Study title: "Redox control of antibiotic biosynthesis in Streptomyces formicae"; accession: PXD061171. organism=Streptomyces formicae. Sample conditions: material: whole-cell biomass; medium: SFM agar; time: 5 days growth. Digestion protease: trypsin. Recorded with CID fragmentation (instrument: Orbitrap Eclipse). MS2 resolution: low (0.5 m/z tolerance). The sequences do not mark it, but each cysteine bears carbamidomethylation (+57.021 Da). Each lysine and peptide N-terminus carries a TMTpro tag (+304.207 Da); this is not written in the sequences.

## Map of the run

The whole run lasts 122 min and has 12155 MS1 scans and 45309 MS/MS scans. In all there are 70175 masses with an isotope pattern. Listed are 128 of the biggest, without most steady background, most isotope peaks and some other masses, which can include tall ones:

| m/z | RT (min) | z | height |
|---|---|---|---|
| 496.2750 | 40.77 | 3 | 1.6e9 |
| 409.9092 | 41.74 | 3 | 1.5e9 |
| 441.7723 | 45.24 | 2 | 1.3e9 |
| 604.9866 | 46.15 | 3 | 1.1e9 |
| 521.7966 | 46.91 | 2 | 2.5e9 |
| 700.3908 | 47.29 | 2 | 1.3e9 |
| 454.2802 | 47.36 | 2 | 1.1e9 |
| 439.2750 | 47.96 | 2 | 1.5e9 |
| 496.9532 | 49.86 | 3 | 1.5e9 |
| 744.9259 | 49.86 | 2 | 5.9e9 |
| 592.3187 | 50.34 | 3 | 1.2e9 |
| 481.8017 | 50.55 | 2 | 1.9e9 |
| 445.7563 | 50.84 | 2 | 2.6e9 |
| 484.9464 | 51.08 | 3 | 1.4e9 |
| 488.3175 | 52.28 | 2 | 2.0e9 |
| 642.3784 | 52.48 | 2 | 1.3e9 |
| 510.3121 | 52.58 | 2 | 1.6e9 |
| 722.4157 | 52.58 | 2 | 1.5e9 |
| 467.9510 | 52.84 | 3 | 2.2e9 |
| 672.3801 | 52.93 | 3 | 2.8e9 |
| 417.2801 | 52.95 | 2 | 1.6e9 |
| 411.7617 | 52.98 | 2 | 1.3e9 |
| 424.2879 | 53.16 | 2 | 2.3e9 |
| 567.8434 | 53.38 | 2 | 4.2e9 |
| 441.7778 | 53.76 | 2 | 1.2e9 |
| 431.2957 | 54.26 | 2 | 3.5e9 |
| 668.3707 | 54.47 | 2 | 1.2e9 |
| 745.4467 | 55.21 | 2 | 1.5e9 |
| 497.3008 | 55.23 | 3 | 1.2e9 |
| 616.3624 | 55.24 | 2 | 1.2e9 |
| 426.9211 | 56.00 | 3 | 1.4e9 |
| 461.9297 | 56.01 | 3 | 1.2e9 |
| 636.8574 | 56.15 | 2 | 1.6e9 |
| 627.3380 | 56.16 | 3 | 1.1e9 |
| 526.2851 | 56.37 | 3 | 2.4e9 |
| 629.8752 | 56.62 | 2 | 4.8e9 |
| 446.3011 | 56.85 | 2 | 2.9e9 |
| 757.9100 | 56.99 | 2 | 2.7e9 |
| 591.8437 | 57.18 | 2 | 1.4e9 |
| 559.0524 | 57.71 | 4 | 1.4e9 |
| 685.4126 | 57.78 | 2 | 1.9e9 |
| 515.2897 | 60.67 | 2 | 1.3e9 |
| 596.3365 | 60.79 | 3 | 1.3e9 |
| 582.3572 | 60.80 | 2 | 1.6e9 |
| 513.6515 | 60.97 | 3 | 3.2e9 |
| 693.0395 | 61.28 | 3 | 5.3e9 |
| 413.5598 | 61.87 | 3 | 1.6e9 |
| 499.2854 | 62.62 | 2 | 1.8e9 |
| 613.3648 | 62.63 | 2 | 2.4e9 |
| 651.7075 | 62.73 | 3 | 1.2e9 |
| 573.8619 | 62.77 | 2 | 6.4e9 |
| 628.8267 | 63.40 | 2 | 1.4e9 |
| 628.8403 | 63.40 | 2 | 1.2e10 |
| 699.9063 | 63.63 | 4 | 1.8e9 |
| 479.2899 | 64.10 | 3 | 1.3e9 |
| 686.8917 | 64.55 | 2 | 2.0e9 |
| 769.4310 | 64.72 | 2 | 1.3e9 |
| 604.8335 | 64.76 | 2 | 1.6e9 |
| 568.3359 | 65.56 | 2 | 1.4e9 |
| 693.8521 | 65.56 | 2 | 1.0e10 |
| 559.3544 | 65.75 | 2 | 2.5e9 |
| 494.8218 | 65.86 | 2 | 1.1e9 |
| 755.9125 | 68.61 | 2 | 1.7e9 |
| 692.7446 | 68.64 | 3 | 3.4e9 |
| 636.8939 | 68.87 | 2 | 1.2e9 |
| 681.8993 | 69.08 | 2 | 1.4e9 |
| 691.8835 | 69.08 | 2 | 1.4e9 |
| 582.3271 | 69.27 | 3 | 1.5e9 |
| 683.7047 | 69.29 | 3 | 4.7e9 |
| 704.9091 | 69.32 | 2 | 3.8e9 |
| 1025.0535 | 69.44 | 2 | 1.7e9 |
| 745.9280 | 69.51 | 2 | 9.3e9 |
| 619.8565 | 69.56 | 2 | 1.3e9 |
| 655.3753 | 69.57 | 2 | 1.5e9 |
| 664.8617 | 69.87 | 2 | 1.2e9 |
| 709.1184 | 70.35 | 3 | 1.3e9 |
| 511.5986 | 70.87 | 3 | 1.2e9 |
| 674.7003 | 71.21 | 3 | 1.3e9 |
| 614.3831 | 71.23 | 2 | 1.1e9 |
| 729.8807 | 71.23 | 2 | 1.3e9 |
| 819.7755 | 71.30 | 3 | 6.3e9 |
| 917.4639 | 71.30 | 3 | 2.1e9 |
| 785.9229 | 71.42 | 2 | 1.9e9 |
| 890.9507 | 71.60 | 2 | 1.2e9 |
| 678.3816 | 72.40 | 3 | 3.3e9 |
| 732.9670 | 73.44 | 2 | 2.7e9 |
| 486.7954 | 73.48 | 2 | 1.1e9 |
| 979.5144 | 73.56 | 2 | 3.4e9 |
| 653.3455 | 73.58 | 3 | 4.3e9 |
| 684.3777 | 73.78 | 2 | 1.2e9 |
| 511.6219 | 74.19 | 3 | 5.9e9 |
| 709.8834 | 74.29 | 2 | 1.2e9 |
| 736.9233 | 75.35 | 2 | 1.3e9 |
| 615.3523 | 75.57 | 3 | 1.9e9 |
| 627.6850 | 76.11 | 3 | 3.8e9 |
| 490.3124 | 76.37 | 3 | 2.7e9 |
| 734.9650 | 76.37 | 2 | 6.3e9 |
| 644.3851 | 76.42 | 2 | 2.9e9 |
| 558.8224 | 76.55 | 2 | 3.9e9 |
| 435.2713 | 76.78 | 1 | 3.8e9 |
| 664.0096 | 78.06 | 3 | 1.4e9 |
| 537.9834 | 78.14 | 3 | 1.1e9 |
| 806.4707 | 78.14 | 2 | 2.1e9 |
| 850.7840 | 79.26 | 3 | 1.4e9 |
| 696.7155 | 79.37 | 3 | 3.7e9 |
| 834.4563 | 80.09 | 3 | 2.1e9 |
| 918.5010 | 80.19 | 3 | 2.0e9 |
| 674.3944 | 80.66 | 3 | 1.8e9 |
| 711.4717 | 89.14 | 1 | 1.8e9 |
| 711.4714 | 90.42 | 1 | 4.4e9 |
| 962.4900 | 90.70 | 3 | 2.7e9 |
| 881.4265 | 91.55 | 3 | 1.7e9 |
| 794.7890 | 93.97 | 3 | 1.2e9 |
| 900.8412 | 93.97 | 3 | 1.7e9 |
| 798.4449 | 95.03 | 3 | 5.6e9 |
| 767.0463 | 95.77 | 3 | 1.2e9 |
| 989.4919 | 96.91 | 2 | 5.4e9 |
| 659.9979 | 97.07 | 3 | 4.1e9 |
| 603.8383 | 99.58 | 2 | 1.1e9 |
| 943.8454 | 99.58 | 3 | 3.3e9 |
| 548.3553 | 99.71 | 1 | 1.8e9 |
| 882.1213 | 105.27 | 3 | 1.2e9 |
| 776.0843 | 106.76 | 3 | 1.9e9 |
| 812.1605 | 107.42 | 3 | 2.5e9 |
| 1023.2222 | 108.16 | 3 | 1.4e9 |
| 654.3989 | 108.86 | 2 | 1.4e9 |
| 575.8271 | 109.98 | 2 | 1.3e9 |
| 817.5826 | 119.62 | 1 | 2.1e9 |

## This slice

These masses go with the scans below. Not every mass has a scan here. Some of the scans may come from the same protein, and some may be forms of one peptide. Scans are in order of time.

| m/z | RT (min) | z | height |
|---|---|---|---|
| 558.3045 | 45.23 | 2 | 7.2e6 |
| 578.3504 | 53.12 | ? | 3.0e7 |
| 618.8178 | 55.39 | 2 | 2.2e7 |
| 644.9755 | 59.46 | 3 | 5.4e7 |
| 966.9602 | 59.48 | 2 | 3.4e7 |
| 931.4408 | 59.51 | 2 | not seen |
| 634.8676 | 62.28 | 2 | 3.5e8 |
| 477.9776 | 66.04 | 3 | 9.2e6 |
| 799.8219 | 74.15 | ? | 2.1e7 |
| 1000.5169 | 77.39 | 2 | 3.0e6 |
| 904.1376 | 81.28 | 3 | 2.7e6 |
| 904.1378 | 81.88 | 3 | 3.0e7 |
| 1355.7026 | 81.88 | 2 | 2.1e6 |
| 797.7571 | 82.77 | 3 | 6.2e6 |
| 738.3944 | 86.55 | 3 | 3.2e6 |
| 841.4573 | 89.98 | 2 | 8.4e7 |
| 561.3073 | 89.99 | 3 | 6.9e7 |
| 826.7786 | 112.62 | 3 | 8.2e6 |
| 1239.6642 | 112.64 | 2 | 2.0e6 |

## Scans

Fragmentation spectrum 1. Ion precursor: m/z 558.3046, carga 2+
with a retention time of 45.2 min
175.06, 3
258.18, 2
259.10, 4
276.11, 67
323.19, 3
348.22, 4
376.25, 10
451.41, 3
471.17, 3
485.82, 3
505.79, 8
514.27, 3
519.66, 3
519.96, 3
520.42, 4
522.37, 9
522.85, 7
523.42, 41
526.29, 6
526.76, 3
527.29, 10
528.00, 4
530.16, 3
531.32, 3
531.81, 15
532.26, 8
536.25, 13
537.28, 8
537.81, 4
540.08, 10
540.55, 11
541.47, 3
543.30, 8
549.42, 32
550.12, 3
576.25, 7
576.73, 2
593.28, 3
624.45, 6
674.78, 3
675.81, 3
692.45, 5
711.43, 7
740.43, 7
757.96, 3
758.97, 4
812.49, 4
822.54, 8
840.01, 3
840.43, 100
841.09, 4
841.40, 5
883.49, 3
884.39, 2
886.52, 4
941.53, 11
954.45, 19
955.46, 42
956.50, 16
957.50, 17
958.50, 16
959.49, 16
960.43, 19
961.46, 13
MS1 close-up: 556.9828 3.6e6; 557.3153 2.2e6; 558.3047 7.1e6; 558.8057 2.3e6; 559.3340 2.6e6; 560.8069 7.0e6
Best candidate: AFTSETR
ID confidence: 99%
Other contenders: n/a
Labelled peaks:
175.06, 3 <y1>
258.18, 2 <y2-H2O>
259.10, 4 <y2-NH3>
276.11, 67 <y2>
323.19, 3 <?>
348.22, 4 <a1>
376.25, 10 <b1>
451.41, 3 <?>
471.17, 3 <?>
485.82, 3 <?>
505.79, 8 <?>
514.27, 3 <?>
519.66, 3 <?>
519.96, 3 <?>
520.42, 4 <?>
522.37, 9 <?>
522.85, 7 <?>
523.42, 41 <b2>
526.29, 6 <?>
526.76, 3 <?>
527.29, 10 <?>
528.00, 4 <?>
530.16, 3 <?>
531.32, 3 <?>
531.81, 15 <?>
532.26, 8 <?>
536.25, 13 <?>
537.28, 8 <?>
537.81, 4 <?>
540.08, 10 <?>
540.55, 11 <?>
541.47, 3 <?>
543.30, 8 <?>
549.42, 32 <p-H2O^2>
550.12, 3 <?>
576.25, 7 <y5-NH3>
576.73, 2 <?>
593.28, 3 <y5>
624.45, 6 <b3>
674.78, 3 <?>
675.81, 3 <?>
692.45, 5 <?>
711.43, 7 <b4>
740.43, 7 <y6>
757.96, 3 <?>
758.97, 4 <?>
812.49, 4 <a5>
822.54, 8 <?>
840.01, 3 <?>
840.43, 100 <b5>
841.09, 4 <?>
841.40, 5 <?>
883.49, 3 <?>
884.39, 2 <?>
886.52, 4 <?>
941.53, 11 <b6>
954.45, 19 <?>
955.46, 42 <?>
956.50, 16 <?>
957.50, 17 <?>
958.50, 16 <?>
959.49, 16 <?>
960.43, 19 <?>
961.46, 13 <?>

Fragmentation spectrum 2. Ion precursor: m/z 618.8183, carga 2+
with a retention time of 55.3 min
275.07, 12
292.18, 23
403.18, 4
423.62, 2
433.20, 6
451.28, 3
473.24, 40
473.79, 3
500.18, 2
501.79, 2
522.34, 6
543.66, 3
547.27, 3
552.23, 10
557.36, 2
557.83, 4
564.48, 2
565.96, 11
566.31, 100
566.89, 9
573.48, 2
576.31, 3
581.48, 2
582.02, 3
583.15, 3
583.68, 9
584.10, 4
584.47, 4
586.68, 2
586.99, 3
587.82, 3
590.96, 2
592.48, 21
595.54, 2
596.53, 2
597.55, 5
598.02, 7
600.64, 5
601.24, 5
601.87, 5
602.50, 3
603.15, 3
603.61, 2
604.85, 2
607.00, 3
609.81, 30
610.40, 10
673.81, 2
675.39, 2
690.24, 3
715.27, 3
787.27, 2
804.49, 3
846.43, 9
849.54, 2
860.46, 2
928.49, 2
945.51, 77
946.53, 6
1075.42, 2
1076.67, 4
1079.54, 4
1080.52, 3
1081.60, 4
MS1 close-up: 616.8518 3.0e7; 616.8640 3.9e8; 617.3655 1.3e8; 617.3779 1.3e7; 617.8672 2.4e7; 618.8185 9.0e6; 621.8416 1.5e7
Best candidate: GANQGNVWS
ID confidence: 98%
Other contenders: n/a
Labelled peaks:
275.07, 12 <y2-NH3>
292.18, 23 <y2>
403.18, 4 <?>
423.62, 2 <?>
433.20, 6 <b2>
451.28, 3 <?>
473.24, 40 <?>
473.79, 3 <?>
500.18, 2 <?>
501.79, 2 <?>
522.34, 6 <?>
543.66, 3 <?>
547.27, 3 <b3>
552.23, 10 <?>
557.36, 2 <?>
557.83, 4 <?>
564.48, 2 <?>
565.96, 11 <?>
566.31, 100 <?>
566.89, 9 <?>
573.48, 2 <?>
576.31, 3 <?>
581.48, 2 <?>
582.02, 3 <?>
583.15, 3 <?>
583.68, 9 <?>
584.10, 4 <?>
584.47, 4 <?>
586.68, 2 <?>
586.99, 3 <?>
587.82, 3 <?>
590.96, 2 <?>
592.48, 21 <?>
595.54, 2 <?>
596.53, 2 <?>
597.55, 5 <?>
598.02, 7 <?>
600.64, 5 <?>
601.24, 5 <?>
601.87, 5 <?>
602.50, 3 <?>
603.15, 3 <?>
603.61, 2 <?>
604.85, 2 <?>
607.00, 3 <?>
609.81, 30 <p-H2O^2>
610.40, 10 <?>
673.81, 2 <?>
675.39, 2 <b4>
690.24, 3 <y6>
715.27, 3 <b5-NH3>
787.27, 2 <y7-NH3>
804.49, 3 <y7>
846.43, 9 <b6>
849.54, 2 <?>
860.46, 2 <?>
928.49, 2 <b7-NH3>
945.51, 77 <b7>
946.53, 6 <b7 13C>
1075.42, 2 <?>
1076.67, 4 <?>
1079.54, 4 <?>
1080.52, 3 <?>
1081.60, 4 <?>

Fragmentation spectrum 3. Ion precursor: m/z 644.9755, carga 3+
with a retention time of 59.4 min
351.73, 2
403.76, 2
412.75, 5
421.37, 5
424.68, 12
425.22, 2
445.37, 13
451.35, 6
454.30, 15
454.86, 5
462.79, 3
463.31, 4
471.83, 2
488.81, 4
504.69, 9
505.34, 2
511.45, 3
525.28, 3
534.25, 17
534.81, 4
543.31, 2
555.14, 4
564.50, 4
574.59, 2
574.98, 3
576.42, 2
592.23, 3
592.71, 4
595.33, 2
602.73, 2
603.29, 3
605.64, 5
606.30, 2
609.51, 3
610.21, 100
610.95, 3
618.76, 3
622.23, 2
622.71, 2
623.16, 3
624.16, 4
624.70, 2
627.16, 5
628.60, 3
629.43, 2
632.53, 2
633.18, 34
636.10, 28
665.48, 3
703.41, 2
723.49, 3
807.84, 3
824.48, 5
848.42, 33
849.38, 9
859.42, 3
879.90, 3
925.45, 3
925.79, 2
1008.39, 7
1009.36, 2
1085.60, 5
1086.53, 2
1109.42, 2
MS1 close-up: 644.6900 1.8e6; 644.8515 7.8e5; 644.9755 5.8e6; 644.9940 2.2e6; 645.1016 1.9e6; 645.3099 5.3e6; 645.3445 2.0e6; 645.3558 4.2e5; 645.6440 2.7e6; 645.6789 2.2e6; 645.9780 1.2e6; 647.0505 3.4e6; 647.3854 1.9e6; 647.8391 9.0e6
Best candidate: AVTFTTCPECEGTR
ID confidence: 90%
Other contenders: n/a
Labelled peaks:
351.73, 2 <?>
403.76, 2 <?>
412.75, 5 <?>
421.37, 5 <?>
424.68, 12 <y7^2>
425.22, 2 <?>
445.37, 13 <y4-NH3>
451.35, 6 <?>
454.30, 15 <?>
454.86, 5 <?>
462.79, 3 <?>
463.31, 4 <?>
471.83, 2 <?>
488.81, 4 <?>
504.69, 9 <y8^2>
505.34, 2 <?>
511.45, 3 <?>
525.28, 3 <?>
534.25, 17 <b7-H2O^2>
534.81, 4 <?>
543.31, 2 <?>
555.14, 4 <?>
564.50, 4 <?>
574.59, 2 <?>
574.98, 3 <?>
576.42, 2 <b3>
592.23, 3 <?>
592.71, 4 <?>
595.33, 2 <?>
602.73, 2 <?>
603.29, 3 <?>
605.64, 5 <?>
606.30, 2 <?>
609.51, 3 <?>
610.21, 100 <?>
610.95, 3 <?>
618.76, 3 <?>
622.23, 2 <y5>
622.71, 2 <?>
623.16, 3 <?>
624.16, 4 <?>
624.70, 2 <?>
627.16, 5 <?>
628.60, 3 <?>
629.43, 2 <?>
632.53, 2 <?>
633.18, 34 <?>
636.10, 28 <?>
665.48, 3 <?>
703.41, 2 <?>
723.49, 3 <b4>
807.84, 3 <?>
824.48, 5 <b5>
848.42, 33 <y7>
849.38, 9 <y7 13C>
859.42, 3 <?>
879.90, 3 <?>
925.45, 3 <b6>
925.79, 2 <?>
1008.39, 7 <y8>
1009.36, 2 <y8 13C>
1085.60, 5 <b7>
1086.53, 2 <b7 13C>
1109.42, 2 <y9>

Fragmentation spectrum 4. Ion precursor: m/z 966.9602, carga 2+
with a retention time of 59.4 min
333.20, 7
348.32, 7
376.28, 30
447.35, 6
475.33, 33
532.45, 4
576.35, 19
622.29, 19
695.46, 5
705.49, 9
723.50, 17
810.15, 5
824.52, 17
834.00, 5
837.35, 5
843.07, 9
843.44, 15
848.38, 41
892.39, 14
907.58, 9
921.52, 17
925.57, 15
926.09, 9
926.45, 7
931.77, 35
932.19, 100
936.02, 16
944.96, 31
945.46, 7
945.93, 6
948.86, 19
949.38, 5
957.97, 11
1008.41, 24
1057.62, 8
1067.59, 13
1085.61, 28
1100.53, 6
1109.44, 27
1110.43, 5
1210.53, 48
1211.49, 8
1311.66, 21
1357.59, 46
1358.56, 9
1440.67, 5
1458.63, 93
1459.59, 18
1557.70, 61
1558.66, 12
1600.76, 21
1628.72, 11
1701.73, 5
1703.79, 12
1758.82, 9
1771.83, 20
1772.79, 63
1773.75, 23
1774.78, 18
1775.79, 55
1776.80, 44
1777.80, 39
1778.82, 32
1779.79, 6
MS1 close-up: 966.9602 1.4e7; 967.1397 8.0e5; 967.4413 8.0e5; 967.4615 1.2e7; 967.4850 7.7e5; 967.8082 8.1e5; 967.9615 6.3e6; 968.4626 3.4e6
Same neutral mass as scan 3, in a different charge state and at about the same time. Recurring here: that scan's b4, b5, b6, b7, y5, y7, y8 and y9.
Best candidate: AVTFTTCPECEGTR
ID confidence: 99%
Other contenders: n/a
Labelled peaks:
333.20, 7 <y3>
348.32, 7 <a1>
376.28, 30 <b1>
447.35, 6 <a2>
475.33, 33 <b2>
532.45, 4 <?>
576.35, 19 <b3>
622.29, 19 <y5>
695.46, 5 <a4>
705.49, 9 <b4-H2O>
723.50, 17 <b4>
810.15, 5 <?>
824.52, 17 <b5>
834.00, 5 <?>
837.35, 5 <?>
843.07, 9 <?>
843.44, 15 <?>
848.38, 41 <y7>
892.39, 14 <?>
907.58, 9 <b6-H2O>
921.52, 17 <?>
925.57, 15 <b6>
926.09, 9 <?>
926.45, 7 <?>
931.77, 35 <?>
932.19, 100 <?>
936.02, 16 <?>
944.96, 31 <?>
945.46, 7 <?>
945.93, 6 <?>
948.86, 19 <?>
949.38, 5 <?>
957.97, 11 <p-H2O^2>
1008.41, 24 <y8>
1057.62, 8 <a7>
1067.59, 13 <b7-H2O>
1085.61, 28 <b7>
1100.53, 6 <?>
1109.44, 27 <y9>
1110.43, 5 <y9 13C>
1210.53, 48 <y10>
1211.49, 8 <y10 13C>
1311.66, 21 <b9>
1357.59, 46 <y11>
1358.56, 9 <y11 13C>
1440.67, 5 <y12-H2O>
1458.63, 93 <y12>
1459.59, 18 <y12 13C>
1557.70, 61 <y13>
1558.66, 12 <y13 13C>
1600.76, 21 <b11>
1628.72, 11 <?>
1701.73, 5 <?>
1703.79, 12 <?>
1758.82, 9 <b13>
1771.83, 20 <?>
1772.79, 63 <?>
1773.75, 23 <?>
1774.78, 18 <?>
1775.79, 55 <?>
1776.80, 44 <?>
1777.80, 39 <?>
1778.82, 32 <?>
1779.79, 6 <?>

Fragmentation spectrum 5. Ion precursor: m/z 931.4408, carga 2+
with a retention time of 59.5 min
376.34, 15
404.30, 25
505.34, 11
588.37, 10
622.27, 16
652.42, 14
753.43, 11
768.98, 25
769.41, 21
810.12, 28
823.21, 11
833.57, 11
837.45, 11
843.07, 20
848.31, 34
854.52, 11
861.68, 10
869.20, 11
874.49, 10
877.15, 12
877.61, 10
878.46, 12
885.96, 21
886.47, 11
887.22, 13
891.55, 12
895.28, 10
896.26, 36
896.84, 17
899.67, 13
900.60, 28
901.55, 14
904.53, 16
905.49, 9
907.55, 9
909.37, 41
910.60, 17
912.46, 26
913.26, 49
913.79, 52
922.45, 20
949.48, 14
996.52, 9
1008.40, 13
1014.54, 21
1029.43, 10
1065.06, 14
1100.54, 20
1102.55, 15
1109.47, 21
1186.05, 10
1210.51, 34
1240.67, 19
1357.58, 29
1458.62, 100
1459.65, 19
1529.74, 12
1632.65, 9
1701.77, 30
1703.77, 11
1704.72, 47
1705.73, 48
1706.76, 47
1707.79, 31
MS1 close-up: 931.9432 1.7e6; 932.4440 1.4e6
Relative to scan 3, the neutral mass is about 71.04 Da lighter. Recurring here: that scan's y5, y7, y8 and y9. Moved by the same mass: that scan's b3 to 505.34 (b2 here), b4 to 652.42 (b3 here), b5 to 753.43 (b4 here), b6 to 854.52 (b5 here), b7 to 1014.54 (b6 here).
Best candidate: VTFTTCPECEGTR
ID confidence: 99%
Other contenders: n/a
Labelled peaks:
376.34, 15 <a1>
404.30, 25 <b1>
505.34, 11 <b2>
588.37, 10 <?>
622.27, 16 <y5>
652.42, 14 <b3>
753.43, 11 <b4>
768.98, 25 <?>
769.41, 21 <?>
810.12, 28 <?>
823.21, 11 <?>
833.57, 11 <?>
837.45, 11 <?>
843.07, 20 <?>
848.31, 34 <y7>
854.52, 11 <b5>
861.68, 10 <?>
869.20, 11 <?>
874.49, 10 <?>
877.15, 12 <?>
877.61, 10 <?>
878.46, 12 <?>
885.96, 21 <?>
886.47, 11 <?>
887.22, 13 <?>
891.55, 12 <?>
895.28, 10 <?>
896.26, 36 <?>
896.84, 17 <?>
899.67, 13 <?>
900.60, 28 <?>
901.55, 14 <?>
904.53, 16 <?>
905.49, 9 <?>
907.55, 9 <?>
909.37, 41 <?>
910.60, 17 <?>
912.46, 26 <?>
913.26, 49 <?>
913.79, 52 <?>
922.45, 20 <p-H2O^2>
949.48, 14 <?>
996.52, 9 <b6-H2O>
1008.40, 13 <y8>
1014.54, 21 <b6>
1029.43, 10 <?>
1065.06, 14 <?>
1100.54, 20 <?>
1102.55, 15 <?>
1109.47, 21 <y9>
1186.05, 10 <?>
1210.51, 34 <y10>
1240.67, 19 <b8>
1357.58, 29 <y11>
1458.62, 100 <y12>
1459.65, 19 <y12 13C>
1529.74, 12 <b10>
1632.65, 9 <?>
1701.77, 30 <?>
1703.77, 11 <?>
1704.72, 47 <?>
1705.73, 48 <?>
1706.76, 47 <?>
1707.79, 31 <?>

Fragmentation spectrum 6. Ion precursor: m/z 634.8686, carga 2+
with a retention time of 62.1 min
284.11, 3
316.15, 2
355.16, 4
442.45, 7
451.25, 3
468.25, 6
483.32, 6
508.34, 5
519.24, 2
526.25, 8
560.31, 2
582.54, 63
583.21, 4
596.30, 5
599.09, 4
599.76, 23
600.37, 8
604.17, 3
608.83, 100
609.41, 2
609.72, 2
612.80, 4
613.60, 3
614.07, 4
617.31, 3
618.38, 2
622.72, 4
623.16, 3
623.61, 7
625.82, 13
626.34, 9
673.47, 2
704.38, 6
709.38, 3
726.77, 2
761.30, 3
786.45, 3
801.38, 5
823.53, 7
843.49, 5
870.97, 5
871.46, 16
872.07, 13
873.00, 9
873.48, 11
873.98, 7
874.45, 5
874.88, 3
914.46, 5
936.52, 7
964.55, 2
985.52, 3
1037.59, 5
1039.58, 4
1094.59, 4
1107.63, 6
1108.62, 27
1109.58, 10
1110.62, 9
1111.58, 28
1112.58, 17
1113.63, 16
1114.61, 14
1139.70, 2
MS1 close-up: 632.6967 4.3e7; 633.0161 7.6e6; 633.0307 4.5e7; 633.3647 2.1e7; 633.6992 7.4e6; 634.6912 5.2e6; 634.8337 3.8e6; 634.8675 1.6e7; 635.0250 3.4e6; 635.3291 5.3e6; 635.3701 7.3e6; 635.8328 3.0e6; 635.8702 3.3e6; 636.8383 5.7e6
Best candidate: YQLNITGR
ID confidence: 90%
Other contenders: n/a
Labelled peaks:
284.11, 3 <?>
316.15, 2 <y3-NH3>
355.16, 4 <?>
442.45, 7 <?>
451.25, 3 <?>
468.25, 6 <b1>
483.32, 6 <?>
508.34, 5 <?>
519.24, 2 <?>
526.25, 8 <?>
560.31, 2 <y5>
582.54, 63 <?>
583.21, 4 <?>
596.30, 5 <b2>
599.09, 4 <?>
599.76, 23 <?>
600.37, 8 <?>
604.17, 3 <?>
608.83, 100 <?>
609.41, 2 <?>
609.72, 2 <?>
612.80, 4 <?>
613.60, 3 <?>
614.07, 4 <?>
617.31, 3 <?>
618.38, 2 <?>
622.72, 4 <?>
623.16, 3 <?>
623.61, 7 <?>
625.82, 13 <p-H2O^2>
626.34, 9 <?>
673.47, 2 <y6>
704.38, 6 <?>
709.38, 3 <b3>
726.77, 2 <?>
761.30, 3 <?>
786.45, 3 <?>
801.38, 5 <y7>
823.53, 7 <b4>
843.49, 5 <?>
870.97, 5 <?>
871.46, 16 <?>
872.07, 13 <?>
873.00, 9 <?>
873.48, 11 <?>
873.98, 7 <?>
874.45, 5 <?>
874.88, 3 <?>
914.46, 5 <?>
936.52, 7 <b5>
964.55, 2 <?>
985.52, 3 <?>
1037.59, 5 <b6>
1039.58, 4 <?>
1094.59, 4 <b7>
1107.63, 6 <?>
1108.62, 27 <?>
1109.58, 10 <?>
1110.62, 9 <?>
1111.58, 28 <?>
1112.58, 17 <?>
1113.63, 16 <?>
1114.61, 14 <?>
1139.70, 2 <?>

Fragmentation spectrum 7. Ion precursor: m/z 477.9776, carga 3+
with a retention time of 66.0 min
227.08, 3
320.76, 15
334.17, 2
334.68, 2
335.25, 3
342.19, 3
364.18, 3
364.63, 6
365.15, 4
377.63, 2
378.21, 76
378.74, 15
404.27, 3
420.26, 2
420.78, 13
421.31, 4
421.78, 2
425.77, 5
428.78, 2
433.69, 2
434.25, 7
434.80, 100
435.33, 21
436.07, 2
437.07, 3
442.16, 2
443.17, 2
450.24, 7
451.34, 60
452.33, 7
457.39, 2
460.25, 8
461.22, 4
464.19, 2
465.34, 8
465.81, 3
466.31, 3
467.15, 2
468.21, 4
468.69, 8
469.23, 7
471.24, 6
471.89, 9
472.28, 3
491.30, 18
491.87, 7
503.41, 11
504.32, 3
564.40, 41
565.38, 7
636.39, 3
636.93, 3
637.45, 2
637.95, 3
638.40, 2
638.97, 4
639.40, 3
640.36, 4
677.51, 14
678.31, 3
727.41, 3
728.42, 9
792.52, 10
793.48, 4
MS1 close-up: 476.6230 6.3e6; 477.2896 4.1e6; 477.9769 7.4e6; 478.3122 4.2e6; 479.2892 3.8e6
Best candidate: VVHDLIK
ID confidence: 99%
Other contenders: n/a
Labelled peaks:
227.08, 3 <?>
320.76, 15 <b3^2>
334.17, 2 <?>
334.68, 2 <?>
335.25, 3 <?>
342.19, 3 <?>
364.18, 3 <?>
364.63, 6 <?>
365.15, 4 <?>
377.63, 2 <?>
378.21, 76 <b4^2>
378.74, 15 <?>
404.27, 3 <b1>
420.26, 2 <?>
420.78, 13 <?>
421.31, 4 <?>
421.78, 2 <?>
425.77, 5 <?>
428.78, 2 <?>
433.69, 2 <?>
434.25, 7 <?>
434.80, 100 <b5^2>
435.33, 21 <?>
436.07, 2 <?>
437.07, 3 <?>
442.16, 2 <?>
443.17, 2 <?>
450.24, 7 <?>
451.34, 60 <y1>
452.33, 7 <y1 13C>
457.39, 2 <?>
460.25, 8 <?>
461.22, 4 <?>
464.19, 2 <?>
465.34, 8 <y5^2>
465.81, 3 <?>
466.31, 3 <?>
467.15, 2 <?>
468.21, 4 <?>
468.69, 8 <?>
469.23, 7 <?>
471.24, 6 <?>
471.89, 9 <p-H2O^3>
472.28, 3 <?>
491.30, 18 <b6^2>
491.87, 7 <?>
503.41, 11 <b2>
504.32, 3 <b2 13C>
564.40, 41 <y2>
565.38, 7 <y2 13C>
636.39, 3 <?>
636.93, 3 <?>
637.45, 2 <?>
637.95, 3 <?>
638.40, 2 <?>
638.97, 4 <?>
639.40, 3 <?>
640.36, 4 <b3>
677.51, 14 <y3>
678.31, 3 <?>
727.41, 3 <?>
728.42, 9 <?>
792.52, 10 <y4>
793.48, 4 <y4 13C>

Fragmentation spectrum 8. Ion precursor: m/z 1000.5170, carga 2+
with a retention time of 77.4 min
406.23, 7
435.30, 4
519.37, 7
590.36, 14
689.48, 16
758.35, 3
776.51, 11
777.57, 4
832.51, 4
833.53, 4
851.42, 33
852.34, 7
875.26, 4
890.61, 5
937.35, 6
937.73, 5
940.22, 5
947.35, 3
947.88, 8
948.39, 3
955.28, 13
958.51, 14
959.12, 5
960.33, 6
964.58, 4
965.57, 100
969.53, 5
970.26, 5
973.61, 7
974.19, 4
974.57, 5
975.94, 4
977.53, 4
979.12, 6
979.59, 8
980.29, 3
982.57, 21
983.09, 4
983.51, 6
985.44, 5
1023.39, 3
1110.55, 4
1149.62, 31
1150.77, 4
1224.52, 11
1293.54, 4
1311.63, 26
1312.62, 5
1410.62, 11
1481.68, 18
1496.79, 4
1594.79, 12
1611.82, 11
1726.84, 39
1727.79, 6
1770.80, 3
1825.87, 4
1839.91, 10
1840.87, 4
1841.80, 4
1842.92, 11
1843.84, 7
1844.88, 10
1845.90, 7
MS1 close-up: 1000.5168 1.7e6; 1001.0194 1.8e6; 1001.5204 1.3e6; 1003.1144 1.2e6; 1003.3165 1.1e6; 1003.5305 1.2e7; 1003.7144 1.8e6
Best candidate: TIAVSGGSGDSLFDDVR
ID confidence: 99%
Other contenders: n/a
Labelled peaks:
406.23, 7 <b1>
435.30, 4 <?>
519.37, 7 <b2>
590.36, 14 <b3>
689.48, 16 <b4>
758.35, 3 <b5-H2O>
776.51, 11 <b5>
777.57, 4 <b5 13C>
832.51, 4 <?>
833.53, 4 <b6>
851.42, 33 <y7>
852.34, 7 <y7 13C>
875.26, 4 <?>
890.61, 5 <b7>
937.35, 6 <?>
937.73, 5 <?>
940.22, 5 <?>
947.35, 3 <?>
947.88, 8 <?>
948.39, 3 <?>
955.28, 13 <?>
958.51, 14 <?>
959.12, 5 <?>
960.33, 6 <?>
964.58, 4 <?>
965.57, 100 <?>
969.53, 5 <?>
970.26, 5 <?>
973.61, 7 <?>
974.19, 4 <?>
974.57, 5 <?>
975.94, 4 <?>
977.53, 4 <b8>
979.12, 6 <?>
979.59, 8 <?>
980.29, 3 <?>
982.57, 21 <?>
983.09, 4 <?>
983.51, 6 <?>
985.44, 5 <?>
1023.39, 3 <y9>
1110.55, 4 <y10>
1149.62, 31 <b10>
1150.77, 4 <b10 13C>
1224.52, 11 <y12>
1293.54, 4 <y13-H2O>
1311.63, 26 <y13>
1312.62, 5 <y13 13C>
1410.62, 11 <y14>
1481.68, 18 <y15>
1496.79, 4 <b13>
1594.79, 12 <y16>
1611.82, 11 <b14>
1726.84, 39 <b15>
1727.79, 6 <b15 13C>
1770.80, 3 <?>
1825.87, 4 <b16>
1839.91, 10 <?>
1840.87, 4 <?>
1841.80, 4 <?>
1842.92, 11 <?>
1843.84, 7 <?>
1844.88, 10 <?>
1845.90, 7 <?>

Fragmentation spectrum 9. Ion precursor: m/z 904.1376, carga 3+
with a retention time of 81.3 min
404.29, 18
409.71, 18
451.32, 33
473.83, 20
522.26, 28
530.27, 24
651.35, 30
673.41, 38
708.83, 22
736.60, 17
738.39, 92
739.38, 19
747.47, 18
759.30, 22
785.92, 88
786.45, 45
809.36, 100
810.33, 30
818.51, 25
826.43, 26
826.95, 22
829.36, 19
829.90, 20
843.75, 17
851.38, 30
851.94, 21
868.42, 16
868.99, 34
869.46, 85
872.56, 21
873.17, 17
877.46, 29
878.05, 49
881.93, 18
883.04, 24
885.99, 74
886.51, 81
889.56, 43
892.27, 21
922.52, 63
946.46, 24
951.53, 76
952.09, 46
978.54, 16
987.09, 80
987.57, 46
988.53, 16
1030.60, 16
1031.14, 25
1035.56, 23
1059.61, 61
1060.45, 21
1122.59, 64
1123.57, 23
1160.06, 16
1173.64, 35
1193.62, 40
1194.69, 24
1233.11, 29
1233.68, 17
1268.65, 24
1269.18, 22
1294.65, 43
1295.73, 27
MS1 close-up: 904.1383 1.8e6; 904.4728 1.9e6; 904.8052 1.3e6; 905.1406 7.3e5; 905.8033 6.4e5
Best candidate: VTAGNAAGLNDGATASLIASEEFAR
ID confidence: 99%
Other contenders: n/a
Labelled peaks:
404.29, 18 <b1>
409.71, 18 <?>
451.32, 33 <?>
473.83, 20 <?>
522.26, 28 <y4>
530.27, 24 <?>
651.35, 30 <y5>
673.41, 38 <b12^2>
708.83, 22 <b13^2>
736.60, 17 <?>
738.39, 92 <y6>
739.38, 19 <y6 13C>
747.47, 18 <b5>
759.30, 22 <b14^2>
785.92, 88 <b15-H2O^2>
786.45, 45 <?>
809.36, 100 <y7>
810.33, 30 <y7 13C>
818.51, 25 <b6>
826.43, 26 <y16^2>
826.95, 22 <?>
829.36, 19 <?>
829.90, 20 <?>
843.75, 17 <?>
851.38, 30 <?>
851.94, 21 <?>
868.42, 16 <?>
868.99, 34 <?>
869.46, 85 <?>
872.56, 21 <?>
873.17, 17 <?>
877.46, 29 <?>
878.05, 49 <?>
881.93, 18 <?>
883.04, 24 <y17^2>
885.99, 74 <b17-H2O^2>
886.51, 81 <?>
889.56, 43 <b7>
892.27, 21 <?>
922.52, 63 <y8>
946.46, 24 <b8>
951.53, 76 <b18^2>
952.09, 46 <?>
978.54, 16 <?>
987.09, 80 <b19^2>
987.57, 46 <?>
988.53, 16 <?>
1030.60, 16 <b20^2 or y21-H2O^2>
1031.14, 25 <?>
1035.56, 23 <y9>
1059.61, 61 <b9>
1060.45, 21 <b9 13C>
1122.59, 64 <y10>
1123.57, 23 <y10 13C>
1160.06, 16 <b22^2>
1173.64, 35 <b10>
1193.62, 40 <y11>
1194.69, 24 <y11 13C>
1233.11, 29 <b23^2>
1233.68, 17 <?>
1268.65, 24 <b24^2>
1269.18, 22 <?>
1294.65, 43 <y12>
1295.73, 27 <y12 13C>

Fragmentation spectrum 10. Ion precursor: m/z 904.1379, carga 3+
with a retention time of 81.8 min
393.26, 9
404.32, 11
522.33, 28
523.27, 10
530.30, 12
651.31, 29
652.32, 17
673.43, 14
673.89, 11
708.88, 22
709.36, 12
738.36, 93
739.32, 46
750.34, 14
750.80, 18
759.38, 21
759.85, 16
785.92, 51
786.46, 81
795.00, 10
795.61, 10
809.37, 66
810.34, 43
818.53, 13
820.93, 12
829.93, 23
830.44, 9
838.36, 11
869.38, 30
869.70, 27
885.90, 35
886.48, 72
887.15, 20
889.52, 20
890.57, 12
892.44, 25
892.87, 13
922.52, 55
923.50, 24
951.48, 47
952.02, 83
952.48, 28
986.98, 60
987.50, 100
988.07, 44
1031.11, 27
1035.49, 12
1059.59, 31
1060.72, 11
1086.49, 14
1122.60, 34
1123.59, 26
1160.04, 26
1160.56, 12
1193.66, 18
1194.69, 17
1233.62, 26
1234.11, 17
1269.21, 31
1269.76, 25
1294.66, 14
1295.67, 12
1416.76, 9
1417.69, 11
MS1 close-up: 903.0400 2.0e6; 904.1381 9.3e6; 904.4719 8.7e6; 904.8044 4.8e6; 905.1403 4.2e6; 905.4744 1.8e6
The same precursor as scan 9 and at about the same time. Recurring here: that scan's y5, y6, y7, y8, y9, y10, y11 and y12.
Best candidate: VTAGNAAGLNDGATASLIASEEFAR
ID confidence: 99%
Other contenders: n/a
Labelled peaks:
393.26, 9 <y3>
404.32, 11 <b1>
522.33, 28 <y4>
523.27, 10 <y4 13C>
530.30, 12 <?>
651.31, 29 <y5>
652.32, 17 <?>
673.43, 14 <b12^2>
673.89, 11 <?>
708.88, 22 <b13^2>
709.36, 12 <?>
738.36, 93 <y6>
739.32, 46 <y6 13C>
750.34, 14 <?>
750.80, 18 <?>
759.38, 21 <b14^2>
759.85, 16 <?>
785.92, 51 <b15-H2O^2>
786.46, 81 <?>
795.00, 10 <b15^2>
795.61, 10 <?>
809.37, 66 <y7>
810.34, 43 <y7 13C>
818.53, 13 <b6>
820.93, 12 <?>
829.93, 23 <?>
830.44, 9 <?>
838.36, 11 <b16^2>
869.38, 30 <?>
869.70, 27 <?>
885.90, 35 <b17-H2O^2>
886.48, 72 <?>
887.15, 20 <?>
889.52, 20 <b7>
890.57, 12 <b7 13C>
892.44, 25 <?>
892.87, 13 <?>
922.52, 55 <y8>
923.50, 24 <y8 13C>
951.48, 47 <b18^2>
952.02, 83 <?>
952.48, 28 <?>
986.98, 60 <?>
987.50, 100 <b19^2>
988.07, 44 <?>
1031.11, 27 <?>
1035.49, 12 <y9>
1059.59, 31 <b9>
1060.72, 11 <b9 13C>
1086.49, 14 <?>
1122.60, 34 <y10>
1123.59, 26 <y10 13C>
1160.04, 26 <?>
1160.56, 12 <?>
1193.66, 18 <y11>
1194.69, 17 <y11 13C>
1233.62, 26 <b23^2>
1234.11, 17 <?>
1269.21, 31 <?>
1269.76, 25 <?>
1294.66, 14 <y12>
1295.67, 12 <y12 13C>
1416.76, 9 <b13>
1417.69, 11 <?>

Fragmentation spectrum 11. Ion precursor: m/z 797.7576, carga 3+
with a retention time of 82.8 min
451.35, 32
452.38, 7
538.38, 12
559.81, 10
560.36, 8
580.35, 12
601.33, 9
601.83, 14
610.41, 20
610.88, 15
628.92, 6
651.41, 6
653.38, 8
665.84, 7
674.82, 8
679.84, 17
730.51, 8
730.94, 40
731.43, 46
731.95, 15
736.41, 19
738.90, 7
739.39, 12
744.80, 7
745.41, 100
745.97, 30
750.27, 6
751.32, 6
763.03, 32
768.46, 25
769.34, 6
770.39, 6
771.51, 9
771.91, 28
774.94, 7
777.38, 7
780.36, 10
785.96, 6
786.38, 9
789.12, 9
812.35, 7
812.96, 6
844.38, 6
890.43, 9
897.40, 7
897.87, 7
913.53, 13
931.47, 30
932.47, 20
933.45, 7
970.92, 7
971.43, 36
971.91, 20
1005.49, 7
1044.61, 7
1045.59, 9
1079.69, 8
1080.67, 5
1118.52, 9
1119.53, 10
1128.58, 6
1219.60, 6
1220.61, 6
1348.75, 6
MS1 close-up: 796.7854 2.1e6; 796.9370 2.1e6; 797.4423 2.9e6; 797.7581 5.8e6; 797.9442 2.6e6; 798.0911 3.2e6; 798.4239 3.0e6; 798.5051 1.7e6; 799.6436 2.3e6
Best candidate: GNVSDIDLTQLYDDSK
ID confidence: 99%
Other contenders: n/a
Labelled peaks:
451.35, 32 <y1>
452.38, 7 <y1 13C>
538.38, 12 <y2>
559.81, 10 <b8^2>
560.36, 8 <?>
580.35, 12 <?>
601.33, 9 <b9-H2O^2>
601.83, 14 <?>
610.41, 20 <b9^2>
610.88, 15 <?>
628.92, 6 <?>
651.41, 6 <?>
653.38, 8 <y3>
665.84, 7 <?>
674.82, 8 <b10^2>
679.84, 17 <?>
730.51, 8 <?>
730.94, 40 <b11^2>
731.43, 46 <?>
731.95, 15 <?>
736.41, 19 <?>
738.90, 7 <?>
739.39, 12 <?>
744.80, 7 <?>
745.41, 100 <?>
745.97, 30 <?>
750.27, 6 <?>
751.32, 6 <?>
763.03, 32 <?>
768.46, 25 <y4>
769.34, 6 <y4 13C>
770.39, 6 <?>
771.51, 9 <?>
771.91, 28 <?>
774.94, 7 <?>
777.38, 7 <b5>
780.36, 10 <?>
785.96, 6 <?>
786.38, 9 <?>
789.12, 9 <?>
812.35, 7 <?>
812.96, 6 <?>
844.38, 6 <?>
890.43, 9 <b6>
897.40, 7 <?>
897.87, 7 <?>
913.53, 13 <y5-H2O>
931.47, 30 <y5>
932.47, 20 <y5 13C>
933.45, 7 <?>
970.92, 7 <?>
971.43, 36 <b15^2>
971.91, 20 <?>
1005.49, 7 <b7>
1044.61, 7 <y6>
1045.59, 9 <?>
1079.69, 8 <?>
1080.67, 5 <?>
1118.52, 9 <b8>
1119.53, 10 <?>
1128.58, 6 <?>
1219.60, 6 <b9>
1220.61, 6 <?>
1348.75, 6 <?>

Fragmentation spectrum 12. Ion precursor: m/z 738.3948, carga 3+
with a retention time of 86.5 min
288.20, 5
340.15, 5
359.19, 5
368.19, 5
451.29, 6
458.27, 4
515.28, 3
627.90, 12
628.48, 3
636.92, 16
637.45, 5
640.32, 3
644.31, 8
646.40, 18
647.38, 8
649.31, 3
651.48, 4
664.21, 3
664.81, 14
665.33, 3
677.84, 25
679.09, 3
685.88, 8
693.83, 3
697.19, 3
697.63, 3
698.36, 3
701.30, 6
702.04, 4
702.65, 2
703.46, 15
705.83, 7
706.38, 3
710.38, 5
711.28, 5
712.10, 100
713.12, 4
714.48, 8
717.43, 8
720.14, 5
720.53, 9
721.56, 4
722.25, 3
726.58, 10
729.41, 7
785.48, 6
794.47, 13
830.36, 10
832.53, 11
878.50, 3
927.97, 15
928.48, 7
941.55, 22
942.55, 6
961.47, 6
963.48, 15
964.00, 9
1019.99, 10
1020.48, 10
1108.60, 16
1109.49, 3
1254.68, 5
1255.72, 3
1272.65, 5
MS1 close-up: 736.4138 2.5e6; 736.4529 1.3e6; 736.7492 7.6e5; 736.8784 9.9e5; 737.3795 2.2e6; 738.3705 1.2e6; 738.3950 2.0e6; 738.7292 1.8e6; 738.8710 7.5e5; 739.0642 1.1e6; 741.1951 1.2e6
Best candidate: EAAAFFPTGTMAQQVALR
ID confidence: 90%
Other contenders: n/a
Labelled peaks:
288.20, 5 <y2>
340.15, 5 <?>
359.19, 5 <y3>
368.19, 5 <?>
451.29, 6 <?>
458.27, 4 <y4>
515.28, 3 <?>
627.90, 12 <y12-H2O^2>
628.48, 3 <?>
636.92, 16 <y12^2>
637.45, 5 <?>
640.32, 3 <?>
644.31, 8 <?>
646.40, 18 <?>
647.38, 8 <?>
649.31, 3 <?>
651.48, 4 <?>
664.21, 3 <?>
664.81, 14 <?>
665.33, 3 <?>
677.84, 25 <?>
679.09, 3 <?>
685.88, 8 <?>
693.83, 3 <?>
697.19, 3 <?>
697.63, 3 <?>
698.36, 3 <?>
701.30, 6 <?>
702.04, 4 <?>
702.65, 2 <?>
703.46, 15 <?>
705.83, 7 <?>
706.38, 3 <?>
710.38, 5 <y13^2>
711.28, 5 <?>
712.10, 100 <?>
713.12, 4 <?>
714.48, 8 <y6>
717.43, 8 <?>
720.14, 5 <?>
720.53, 9 <?>
721.56, 4 <?>
722.25, 3 <?>
726.58, 10 <?>
729.41, 7 <?>
785.48, 6 <y7>
794.47, 13 <b5>
830.36, 10 <?>
832.53, 11 <?>
878.50, 3 <b14^2>
927.97, 15 <b15^2>
928.48, 7 <?>
941.55, 22 <b6>
942.55, 6 <b6 13C>
961.47, 6 <?>
963.48, 15 <b16^2>
964.00, 9 <?>
1019.99, 10 <b17^2>
1020.48, 10 <?>
1108.60, 16 <?>
1109.49, 3 <?>
1254.68, 5 <?>
1255.72, 3 <?>
1272.65, 5 <y12>

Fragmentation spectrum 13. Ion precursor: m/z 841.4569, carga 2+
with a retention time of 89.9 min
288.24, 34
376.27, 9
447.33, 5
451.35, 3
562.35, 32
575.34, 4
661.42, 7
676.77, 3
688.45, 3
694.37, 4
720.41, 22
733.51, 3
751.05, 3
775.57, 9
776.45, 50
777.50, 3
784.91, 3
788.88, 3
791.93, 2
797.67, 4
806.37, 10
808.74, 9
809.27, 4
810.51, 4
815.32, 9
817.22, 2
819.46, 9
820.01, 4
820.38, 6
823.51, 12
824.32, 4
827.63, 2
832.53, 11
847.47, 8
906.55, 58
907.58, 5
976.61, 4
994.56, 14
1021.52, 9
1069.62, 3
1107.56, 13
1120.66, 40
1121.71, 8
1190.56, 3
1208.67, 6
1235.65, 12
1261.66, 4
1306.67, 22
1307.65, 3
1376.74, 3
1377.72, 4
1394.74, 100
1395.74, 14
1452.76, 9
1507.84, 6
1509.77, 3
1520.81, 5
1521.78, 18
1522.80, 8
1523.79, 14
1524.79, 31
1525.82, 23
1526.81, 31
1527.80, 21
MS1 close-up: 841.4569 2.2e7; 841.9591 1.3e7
Best candidate: AADVDAFLTADLR
ID confidence: 99%
Other contenders: n/a
Labelled peaks:
288.24, 34 <y2>
376.27, 9 <b1>
447.33, 5 <b2>
451.35, 3 <?>
562.35, 32 <b3>
575.34, 4 <y5>
661.42, 7 <b4>
676.77, 3 <?>
688.45, 3 <y6>
694.37, 4 <?>
720.41, 22 <?>
733.51, 3 <?>
751.05, 3 <?>
775.57, 9 <?>
776.45, 50 <b5>
777.50, 3 <b5 13C>
784.91, 3 <?>
788.88, 3 <?>
791.93, 2 <?>
797.67, 4 <?>
806.37, 10 <?>
808.74, 9 <?>
809.27, 4 <?>
810.51, 4 <?>
815.32, 9 <?>
817.22, 2 <?>
819.46, 9 <a6>
820.01, 4 <?>
820.38, 6 <?>
823.51, 12 <?>
824.32, 4 <?>
827.63, 2 <?>
832.53, 11 <p-H2O^2>
847.47, 8 <b6>
906.55, 58 <y8>
907.58, 5 <y8 13C>
976.61, 4 <b7-H2O>
994.56, 14 <b7>
1021.52, 9 <y9>
1069.62, 3 <?>
1107.56, 13 <b8>
1120.66, 40 <y10>
1121.71, 8 <y10 13C>
1190.56, 3 <?>
1208.67, 6 <b9>
1235.65, 12 <y11>
1261.66, 4 <b10-H2O>
1306.67, 22 <y12>
1307.65, 3 <y12 13C>
1376.74, 3 <b11-H2O>
1377.72, 4 <b11-NH3>
1394.74, 100 <b11>
1395.74, 14 <b11 13C>
1452.76, 9 <?>
1507.84, 6 <b12>
1509.77, 3 <?>
1520.81, 5 <?>
1521.78, 18 <?>
1522.80, 8 <?>
1523.79, 14 <?>
1524.79, 31 <?>
1525.82, 23 <?>
1526.81, 31 <?>
1527.80, 21 <?>

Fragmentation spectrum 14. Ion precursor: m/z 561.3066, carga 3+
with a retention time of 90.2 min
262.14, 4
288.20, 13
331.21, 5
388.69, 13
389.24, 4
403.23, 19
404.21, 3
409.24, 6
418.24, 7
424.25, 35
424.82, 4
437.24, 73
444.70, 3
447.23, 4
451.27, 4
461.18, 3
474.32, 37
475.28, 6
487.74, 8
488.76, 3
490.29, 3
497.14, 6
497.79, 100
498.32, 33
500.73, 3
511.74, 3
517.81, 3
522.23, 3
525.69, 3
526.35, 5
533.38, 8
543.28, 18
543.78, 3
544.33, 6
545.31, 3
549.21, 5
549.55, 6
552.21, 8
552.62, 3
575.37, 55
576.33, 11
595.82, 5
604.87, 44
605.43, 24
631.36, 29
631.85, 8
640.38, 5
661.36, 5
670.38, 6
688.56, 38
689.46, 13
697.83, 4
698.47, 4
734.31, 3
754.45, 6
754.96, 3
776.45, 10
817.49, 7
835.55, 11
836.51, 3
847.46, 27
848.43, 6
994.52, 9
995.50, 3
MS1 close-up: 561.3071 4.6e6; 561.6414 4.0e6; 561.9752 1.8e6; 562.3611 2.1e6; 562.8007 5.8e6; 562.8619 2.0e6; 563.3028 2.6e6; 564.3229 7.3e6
The same neutral mass as scan 13, at another charge and at about the same time. The peaks in common include that scan's b2, b4, b5, b6, b7, y2, y5 and y6.
Best candidate: AADVDAFLTADLR
ID confidence: 99%
Other contenders: n/a
Labelled peaks:
262.14, 4 <?>
288.20, 13 <y2>
331.21, 5 <?>
388.69, 13 <b5^2>
389.24, 4 <?>
403.23, 19 <y3>
404.21, 3 <y3 13C>
409.24, 6 <?>
418.24, 7 <y7^2>
424.25, 35 <b6^2>
424.82, 4 <?>
437.24, 73 <?>
444.70, 3 <?>
447.23, 4 <b2>
451.27, 4 <?>
461.18, 3 <?>
474.32, 37 <y4>
475.28, 6 <y4 13C>
487.74, 8 <?>
488.76, 3 <?>
490.29, 3 <?>
497.14, 6 <?>
497.79, 100 <b7^2>
498.32, 33 <?>
500.73, 3 <?>
511.74, 3 <?>
517.81, 3 <?>
522.23, 3 <?>
525.69, 3 <?>
526.35, 5 <?>
533.38, 8 <?>
543.28, 18 <?>
543.78, 3 <?>
544.33, 6 <?>
545.31, 3 <?>
549.21, 5 <?>
549.55, 6 <?>
552.21, 8 <?>
552.62, 3 <?>
575.37, 55 <y5>
576.33, 11 <y5 13C>
595.82, 5 <?>
604.87, 44 <b9^2>
605.43, 24 <?>
631.36, 29 <b10-H2O^2>
631.85, 8 <?>
640.38, 5 <b10^2>
661.36, 5 <b4>
670.38, 6 <?>
688.56, 38 <y6>
689.46, 13 <y6 13C>
697.83, 4 <?>
698.47, 4 <?>
734.31, 3 <?>
754.45, 6 <b12^2>
754.96, 3 <?>
776.45, 10 <b5>
817.49, 7 <y7-H2O>
835.55, 11 <y7>
836.51, 3 <y7 13C>
847.46, 27 <b6>
848.43, 6 <b6 13C>
994.52, 9 <b7>
995.50, 3 <b7 13C>

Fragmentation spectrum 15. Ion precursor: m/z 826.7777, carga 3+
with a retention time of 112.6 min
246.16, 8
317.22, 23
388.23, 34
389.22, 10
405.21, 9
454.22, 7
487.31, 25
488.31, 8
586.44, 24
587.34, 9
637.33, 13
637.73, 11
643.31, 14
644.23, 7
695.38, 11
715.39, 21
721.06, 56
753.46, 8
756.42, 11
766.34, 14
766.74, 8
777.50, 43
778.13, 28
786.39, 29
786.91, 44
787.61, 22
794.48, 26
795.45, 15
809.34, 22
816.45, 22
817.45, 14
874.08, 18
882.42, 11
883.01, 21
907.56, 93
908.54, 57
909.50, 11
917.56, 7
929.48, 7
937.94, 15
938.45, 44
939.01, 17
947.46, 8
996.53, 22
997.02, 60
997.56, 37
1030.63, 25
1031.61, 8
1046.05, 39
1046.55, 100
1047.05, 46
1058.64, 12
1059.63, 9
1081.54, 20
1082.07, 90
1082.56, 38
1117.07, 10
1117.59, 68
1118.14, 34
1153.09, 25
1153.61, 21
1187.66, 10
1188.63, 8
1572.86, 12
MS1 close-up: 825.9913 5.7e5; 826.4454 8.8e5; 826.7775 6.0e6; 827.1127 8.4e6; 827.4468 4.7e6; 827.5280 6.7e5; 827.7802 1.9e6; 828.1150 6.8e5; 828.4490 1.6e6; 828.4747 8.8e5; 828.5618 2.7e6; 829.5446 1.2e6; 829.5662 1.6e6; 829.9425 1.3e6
Best candidate: DAGFVLPTWEELTEVVAAAR
ID confidence: 99%
Other contenders: n/a
Labelled peaks:
246.16, 8 <y2>
317.22, 23 <y3>
388.23, 34 <y4>
389.22, 10 <y4 13C>
405.21, 9 <?>
454.22, 7 <b6^2>
487.31, 25 <y5>
488.31, 8 <y5 13C>
586.44, 24 <y6>
587.34, 9 <y6 13C>
637.33, 13 <?>
637.73, 11 <?>
643.31, 14 <?>
644.23, 7 <?>
695.38, 11 <b4>
715.39, 21 <y7>
721.06, 56 <?>
753.46, 8 <?>
756.42, 11 <?>
766.34, 14 <?>
766.74, 8 <?>
777.50, 43 <?>
778.13, 28 <?>
786.39, 29 <y14^2>
786.91, 44 <?>
787.61, 22 <?>
794.48, 26 <b5>
795.45, 15 <b5 13C>
809.34, 22 <?>
816.45, 22 <y8>
817.45, 14 <y8 13C>
874.08, 18 <?>
882.42, 11 <b13^2>
883.01, 21 <?>
907.56, 93 <b6>
908.54, 57 <b6 13C>
909.50, 11 <?>
917.56, 7 <?>
929.48, 7 <y9>
937.94, 15 <?>
938.45, 44 <?>
939.01, 17 <?>
947.46, 8 <b14^2>
996.53, 22 <b15^2>
997.02, 60 <?>
997.56, 37 <?>
1030.63, 25 <?>
1031.61, 8 <?>
1046.05, 39 <?>
1046.55, 100 <b16^2>
1047.05, 46 <?>
1058.64, 12 <y10>
1059.63, 9 <y10 13C>
1081.54, 20 <?>
1082.07, 90 <b17^2>
1082.56, 38 <?>
1117.07, 10 <?>
1117.59, 68 <b18^2>
1118.14, 34 <?>
1153.09, 25 <b19^2>
1153.61, 21 <?>
1187.66, 10 <y11>
1188.63, 8 <y11 13C>
1572.86, 12 <?>

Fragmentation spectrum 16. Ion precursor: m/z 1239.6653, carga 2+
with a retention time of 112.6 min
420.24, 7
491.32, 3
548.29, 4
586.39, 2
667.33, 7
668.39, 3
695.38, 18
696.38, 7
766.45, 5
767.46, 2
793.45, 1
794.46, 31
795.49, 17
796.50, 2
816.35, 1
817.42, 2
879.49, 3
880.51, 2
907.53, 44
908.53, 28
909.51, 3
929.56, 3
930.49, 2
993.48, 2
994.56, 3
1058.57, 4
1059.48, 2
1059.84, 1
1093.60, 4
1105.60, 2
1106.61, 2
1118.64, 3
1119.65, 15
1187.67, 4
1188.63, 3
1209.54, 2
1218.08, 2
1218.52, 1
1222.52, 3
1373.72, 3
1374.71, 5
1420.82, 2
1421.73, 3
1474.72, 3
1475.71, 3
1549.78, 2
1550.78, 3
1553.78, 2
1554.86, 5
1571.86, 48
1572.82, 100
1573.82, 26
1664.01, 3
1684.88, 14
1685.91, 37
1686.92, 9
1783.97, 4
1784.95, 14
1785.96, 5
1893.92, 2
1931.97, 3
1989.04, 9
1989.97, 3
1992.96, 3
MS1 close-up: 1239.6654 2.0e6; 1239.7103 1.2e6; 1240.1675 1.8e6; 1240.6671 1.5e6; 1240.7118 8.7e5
The same neutral mass as scan 15, at another charge and at about the same time. Shared peaks include scan 15's b4, b5, b6, y6, y9, y10 and y11.
Best candidate: DAGFVLPTWEELTEVVAAAR
ID confidence: 99%
Other contenders: n/a
Labelled peaks:
420.24, 7 <b1>
491.32, 3 <b2>
548.29, 4 <b3>
586.39, 2 <y6>
667.33, 7 <a4>
668.39, 3 <?>
695.38, 18 <b4>
696.38, 7 <b4 13C>
766.45, 5 <a5>
767.46, 2 <?>
793.45, 1 <?>
794.46, 31 <b5>
795.49, 17 <b5 13C>
796.50, 2 <?>
816.35, 1 <?>
817.42, 2 <?>
879.49, 3 <a6>
880.51, 2 <?>
907.53, 44 <b6>
908.53, 28 <b6 13C>
909.51, 3 <?>
929.56, 3 <y9>
930.49, 2 <y9 13C>
993.48, 2 <?>
994.56, 3 <y18^2>
1058.57, 4 <y10>
1059.48, 2 <y10 13C>
1059.84, 1 <?>
1093.60, 4 <?>
1105.60, 2 <b8>
1106.61, 2 <?>
1118.64, 3 <?>
1119.65, 15 <?>
1187.67, 4 <y11>
1188.63, 3 <y11 13C>
1209.54, 2 <?>
1218.08, 2 <?>
1218.52, 1 <?>
1222.52, 3 <?>
1373.72, 3 <y12>
1374.71, 5 <?>
1420.82, 2 <b10>
1421.73, 3 <?>
1474.72, 3 <y13>
1475.71, 3 <?>
1549.78, 2 <b11>
1550.78, 3 <?>
1553.78, 2 <y14-H2O>
1554.86, 5 <y14-NH3>
1571.86, 48 <y14>
1572.82, 100 <?>
1573.82, 26 <?>
1664.01, 3 <?>
1684.88, 14 <y15>
1685.91, 37 <?>
1686.92, 9 <?>
1783.97, 4 <y16>
1784.95, 14 <?>
1785.96, 5 <?>
1893.92, 2 <?>
1931.97, 3 <?>
1989.04, 9 <?>
1989.97, 3 <?>
1992.96, 3 <?>

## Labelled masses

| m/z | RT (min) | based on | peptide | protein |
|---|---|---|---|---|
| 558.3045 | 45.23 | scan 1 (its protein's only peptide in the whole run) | AFTSETR | Thioester domain-containing protein (A0A291Q8F9) (rests on one peptide) |
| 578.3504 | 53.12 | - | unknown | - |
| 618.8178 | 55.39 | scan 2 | GANQGNVWS | DUF124 domain-containing protein (A0A291QFP7) |
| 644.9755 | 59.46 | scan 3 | AVTFTTCPECEGTR | UvrABC system protein A (A0A291Q2M3) |
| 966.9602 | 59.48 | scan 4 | AVTFTTCPECEGTR | UvrABC system protein A (A0A291Q2M3) |
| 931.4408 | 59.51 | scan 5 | VTFTTCPECEGTR | UvrABC system protein A (A0A291Q2M3) |
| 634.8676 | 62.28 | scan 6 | YQLNITGR | DUF124 domain-containing protein (A0A291QFP7) |
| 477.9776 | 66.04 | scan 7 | VVHDLIK | GTP cyclohydrolase 1 type 2 homolog (A0A291Q753) |
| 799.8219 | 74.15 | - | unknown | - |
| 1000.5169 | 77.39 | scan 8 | TIAVSGGSGDSLFDDVR | GTP cyclohydrolase 1 type 2 homolog (A0A291Q753) |
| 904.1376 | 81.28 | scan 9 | VTAGNAAGLNDGATASLIASEEFAR | 3-ketoacyl-CoA thiolase (A0A291QI74) |
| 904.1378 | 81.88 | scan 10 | VTAGNAAGLNDGATASLIASEEFAR | 3-ketoacyl-CoA thiolase (A0A291QI74) |
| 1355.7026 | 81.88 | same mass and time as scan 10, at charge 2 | VTAGNAAGLNDGATASLIASEEFAR | 3-ketoacyl-CoA thiolase (A0A291QI74) |
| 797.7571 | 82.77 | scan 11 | GNVSDIDLTQLYDDSK | UvrABC system protein A (A0A291Q2M3) |
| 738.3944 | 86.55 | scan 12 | EAAAFFPTGTMAQQVALR | L-allo-threonine aldolase (A0A291QDF4) |
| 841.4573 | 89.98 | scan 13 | AADVDAFLTADLR | GTP cyclohydrolase 1 type 2 homolog (A0A291Q753) |
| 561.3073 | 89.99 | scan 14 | AADVDAFLTADLR | GTP cyclohydrolase 1 type 2 homolog (A0A291Q753) |
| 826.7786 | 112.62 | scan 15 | DAGFVLPTWEELTEVVAAAR | L-allo-threonine aldolase (A0A291QDF4) |
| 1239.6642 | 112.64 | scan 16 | DAGFVLPTWEELTEVVAAAR | L-allo-threonine aldolase (A0A291QDF4) |

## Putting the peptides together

- Scans 2 and 6: 2 peptides of DUF124 domain-containing protein (KY5_5318, A0A291QFP7). These scans cover residues 134-141 and 243-251 of its 251 residues.
- Scans 3, 4, 5 and 11: 3 peptides of UvrABC system protein A (KY5_0719c, A0A291Q2M3). These scans cover residues 185-200 and 293-306 of its 795 residues.
- Scans 7, 8, 13 and 14: 3 peptides of GTP cyclohydrolase 1 type 2 homolog (KY5_2360c, A0A291Q753). These scans cover residues 85-91 and 181-210 of its 283 residues.
- Scans 12, 15 and 16: 2 peptides of L-allo-threonine aldolase (KY5_4475c, A0A291QDF4). These scans cover residues 93-110 and 178-197 of its 397 residues.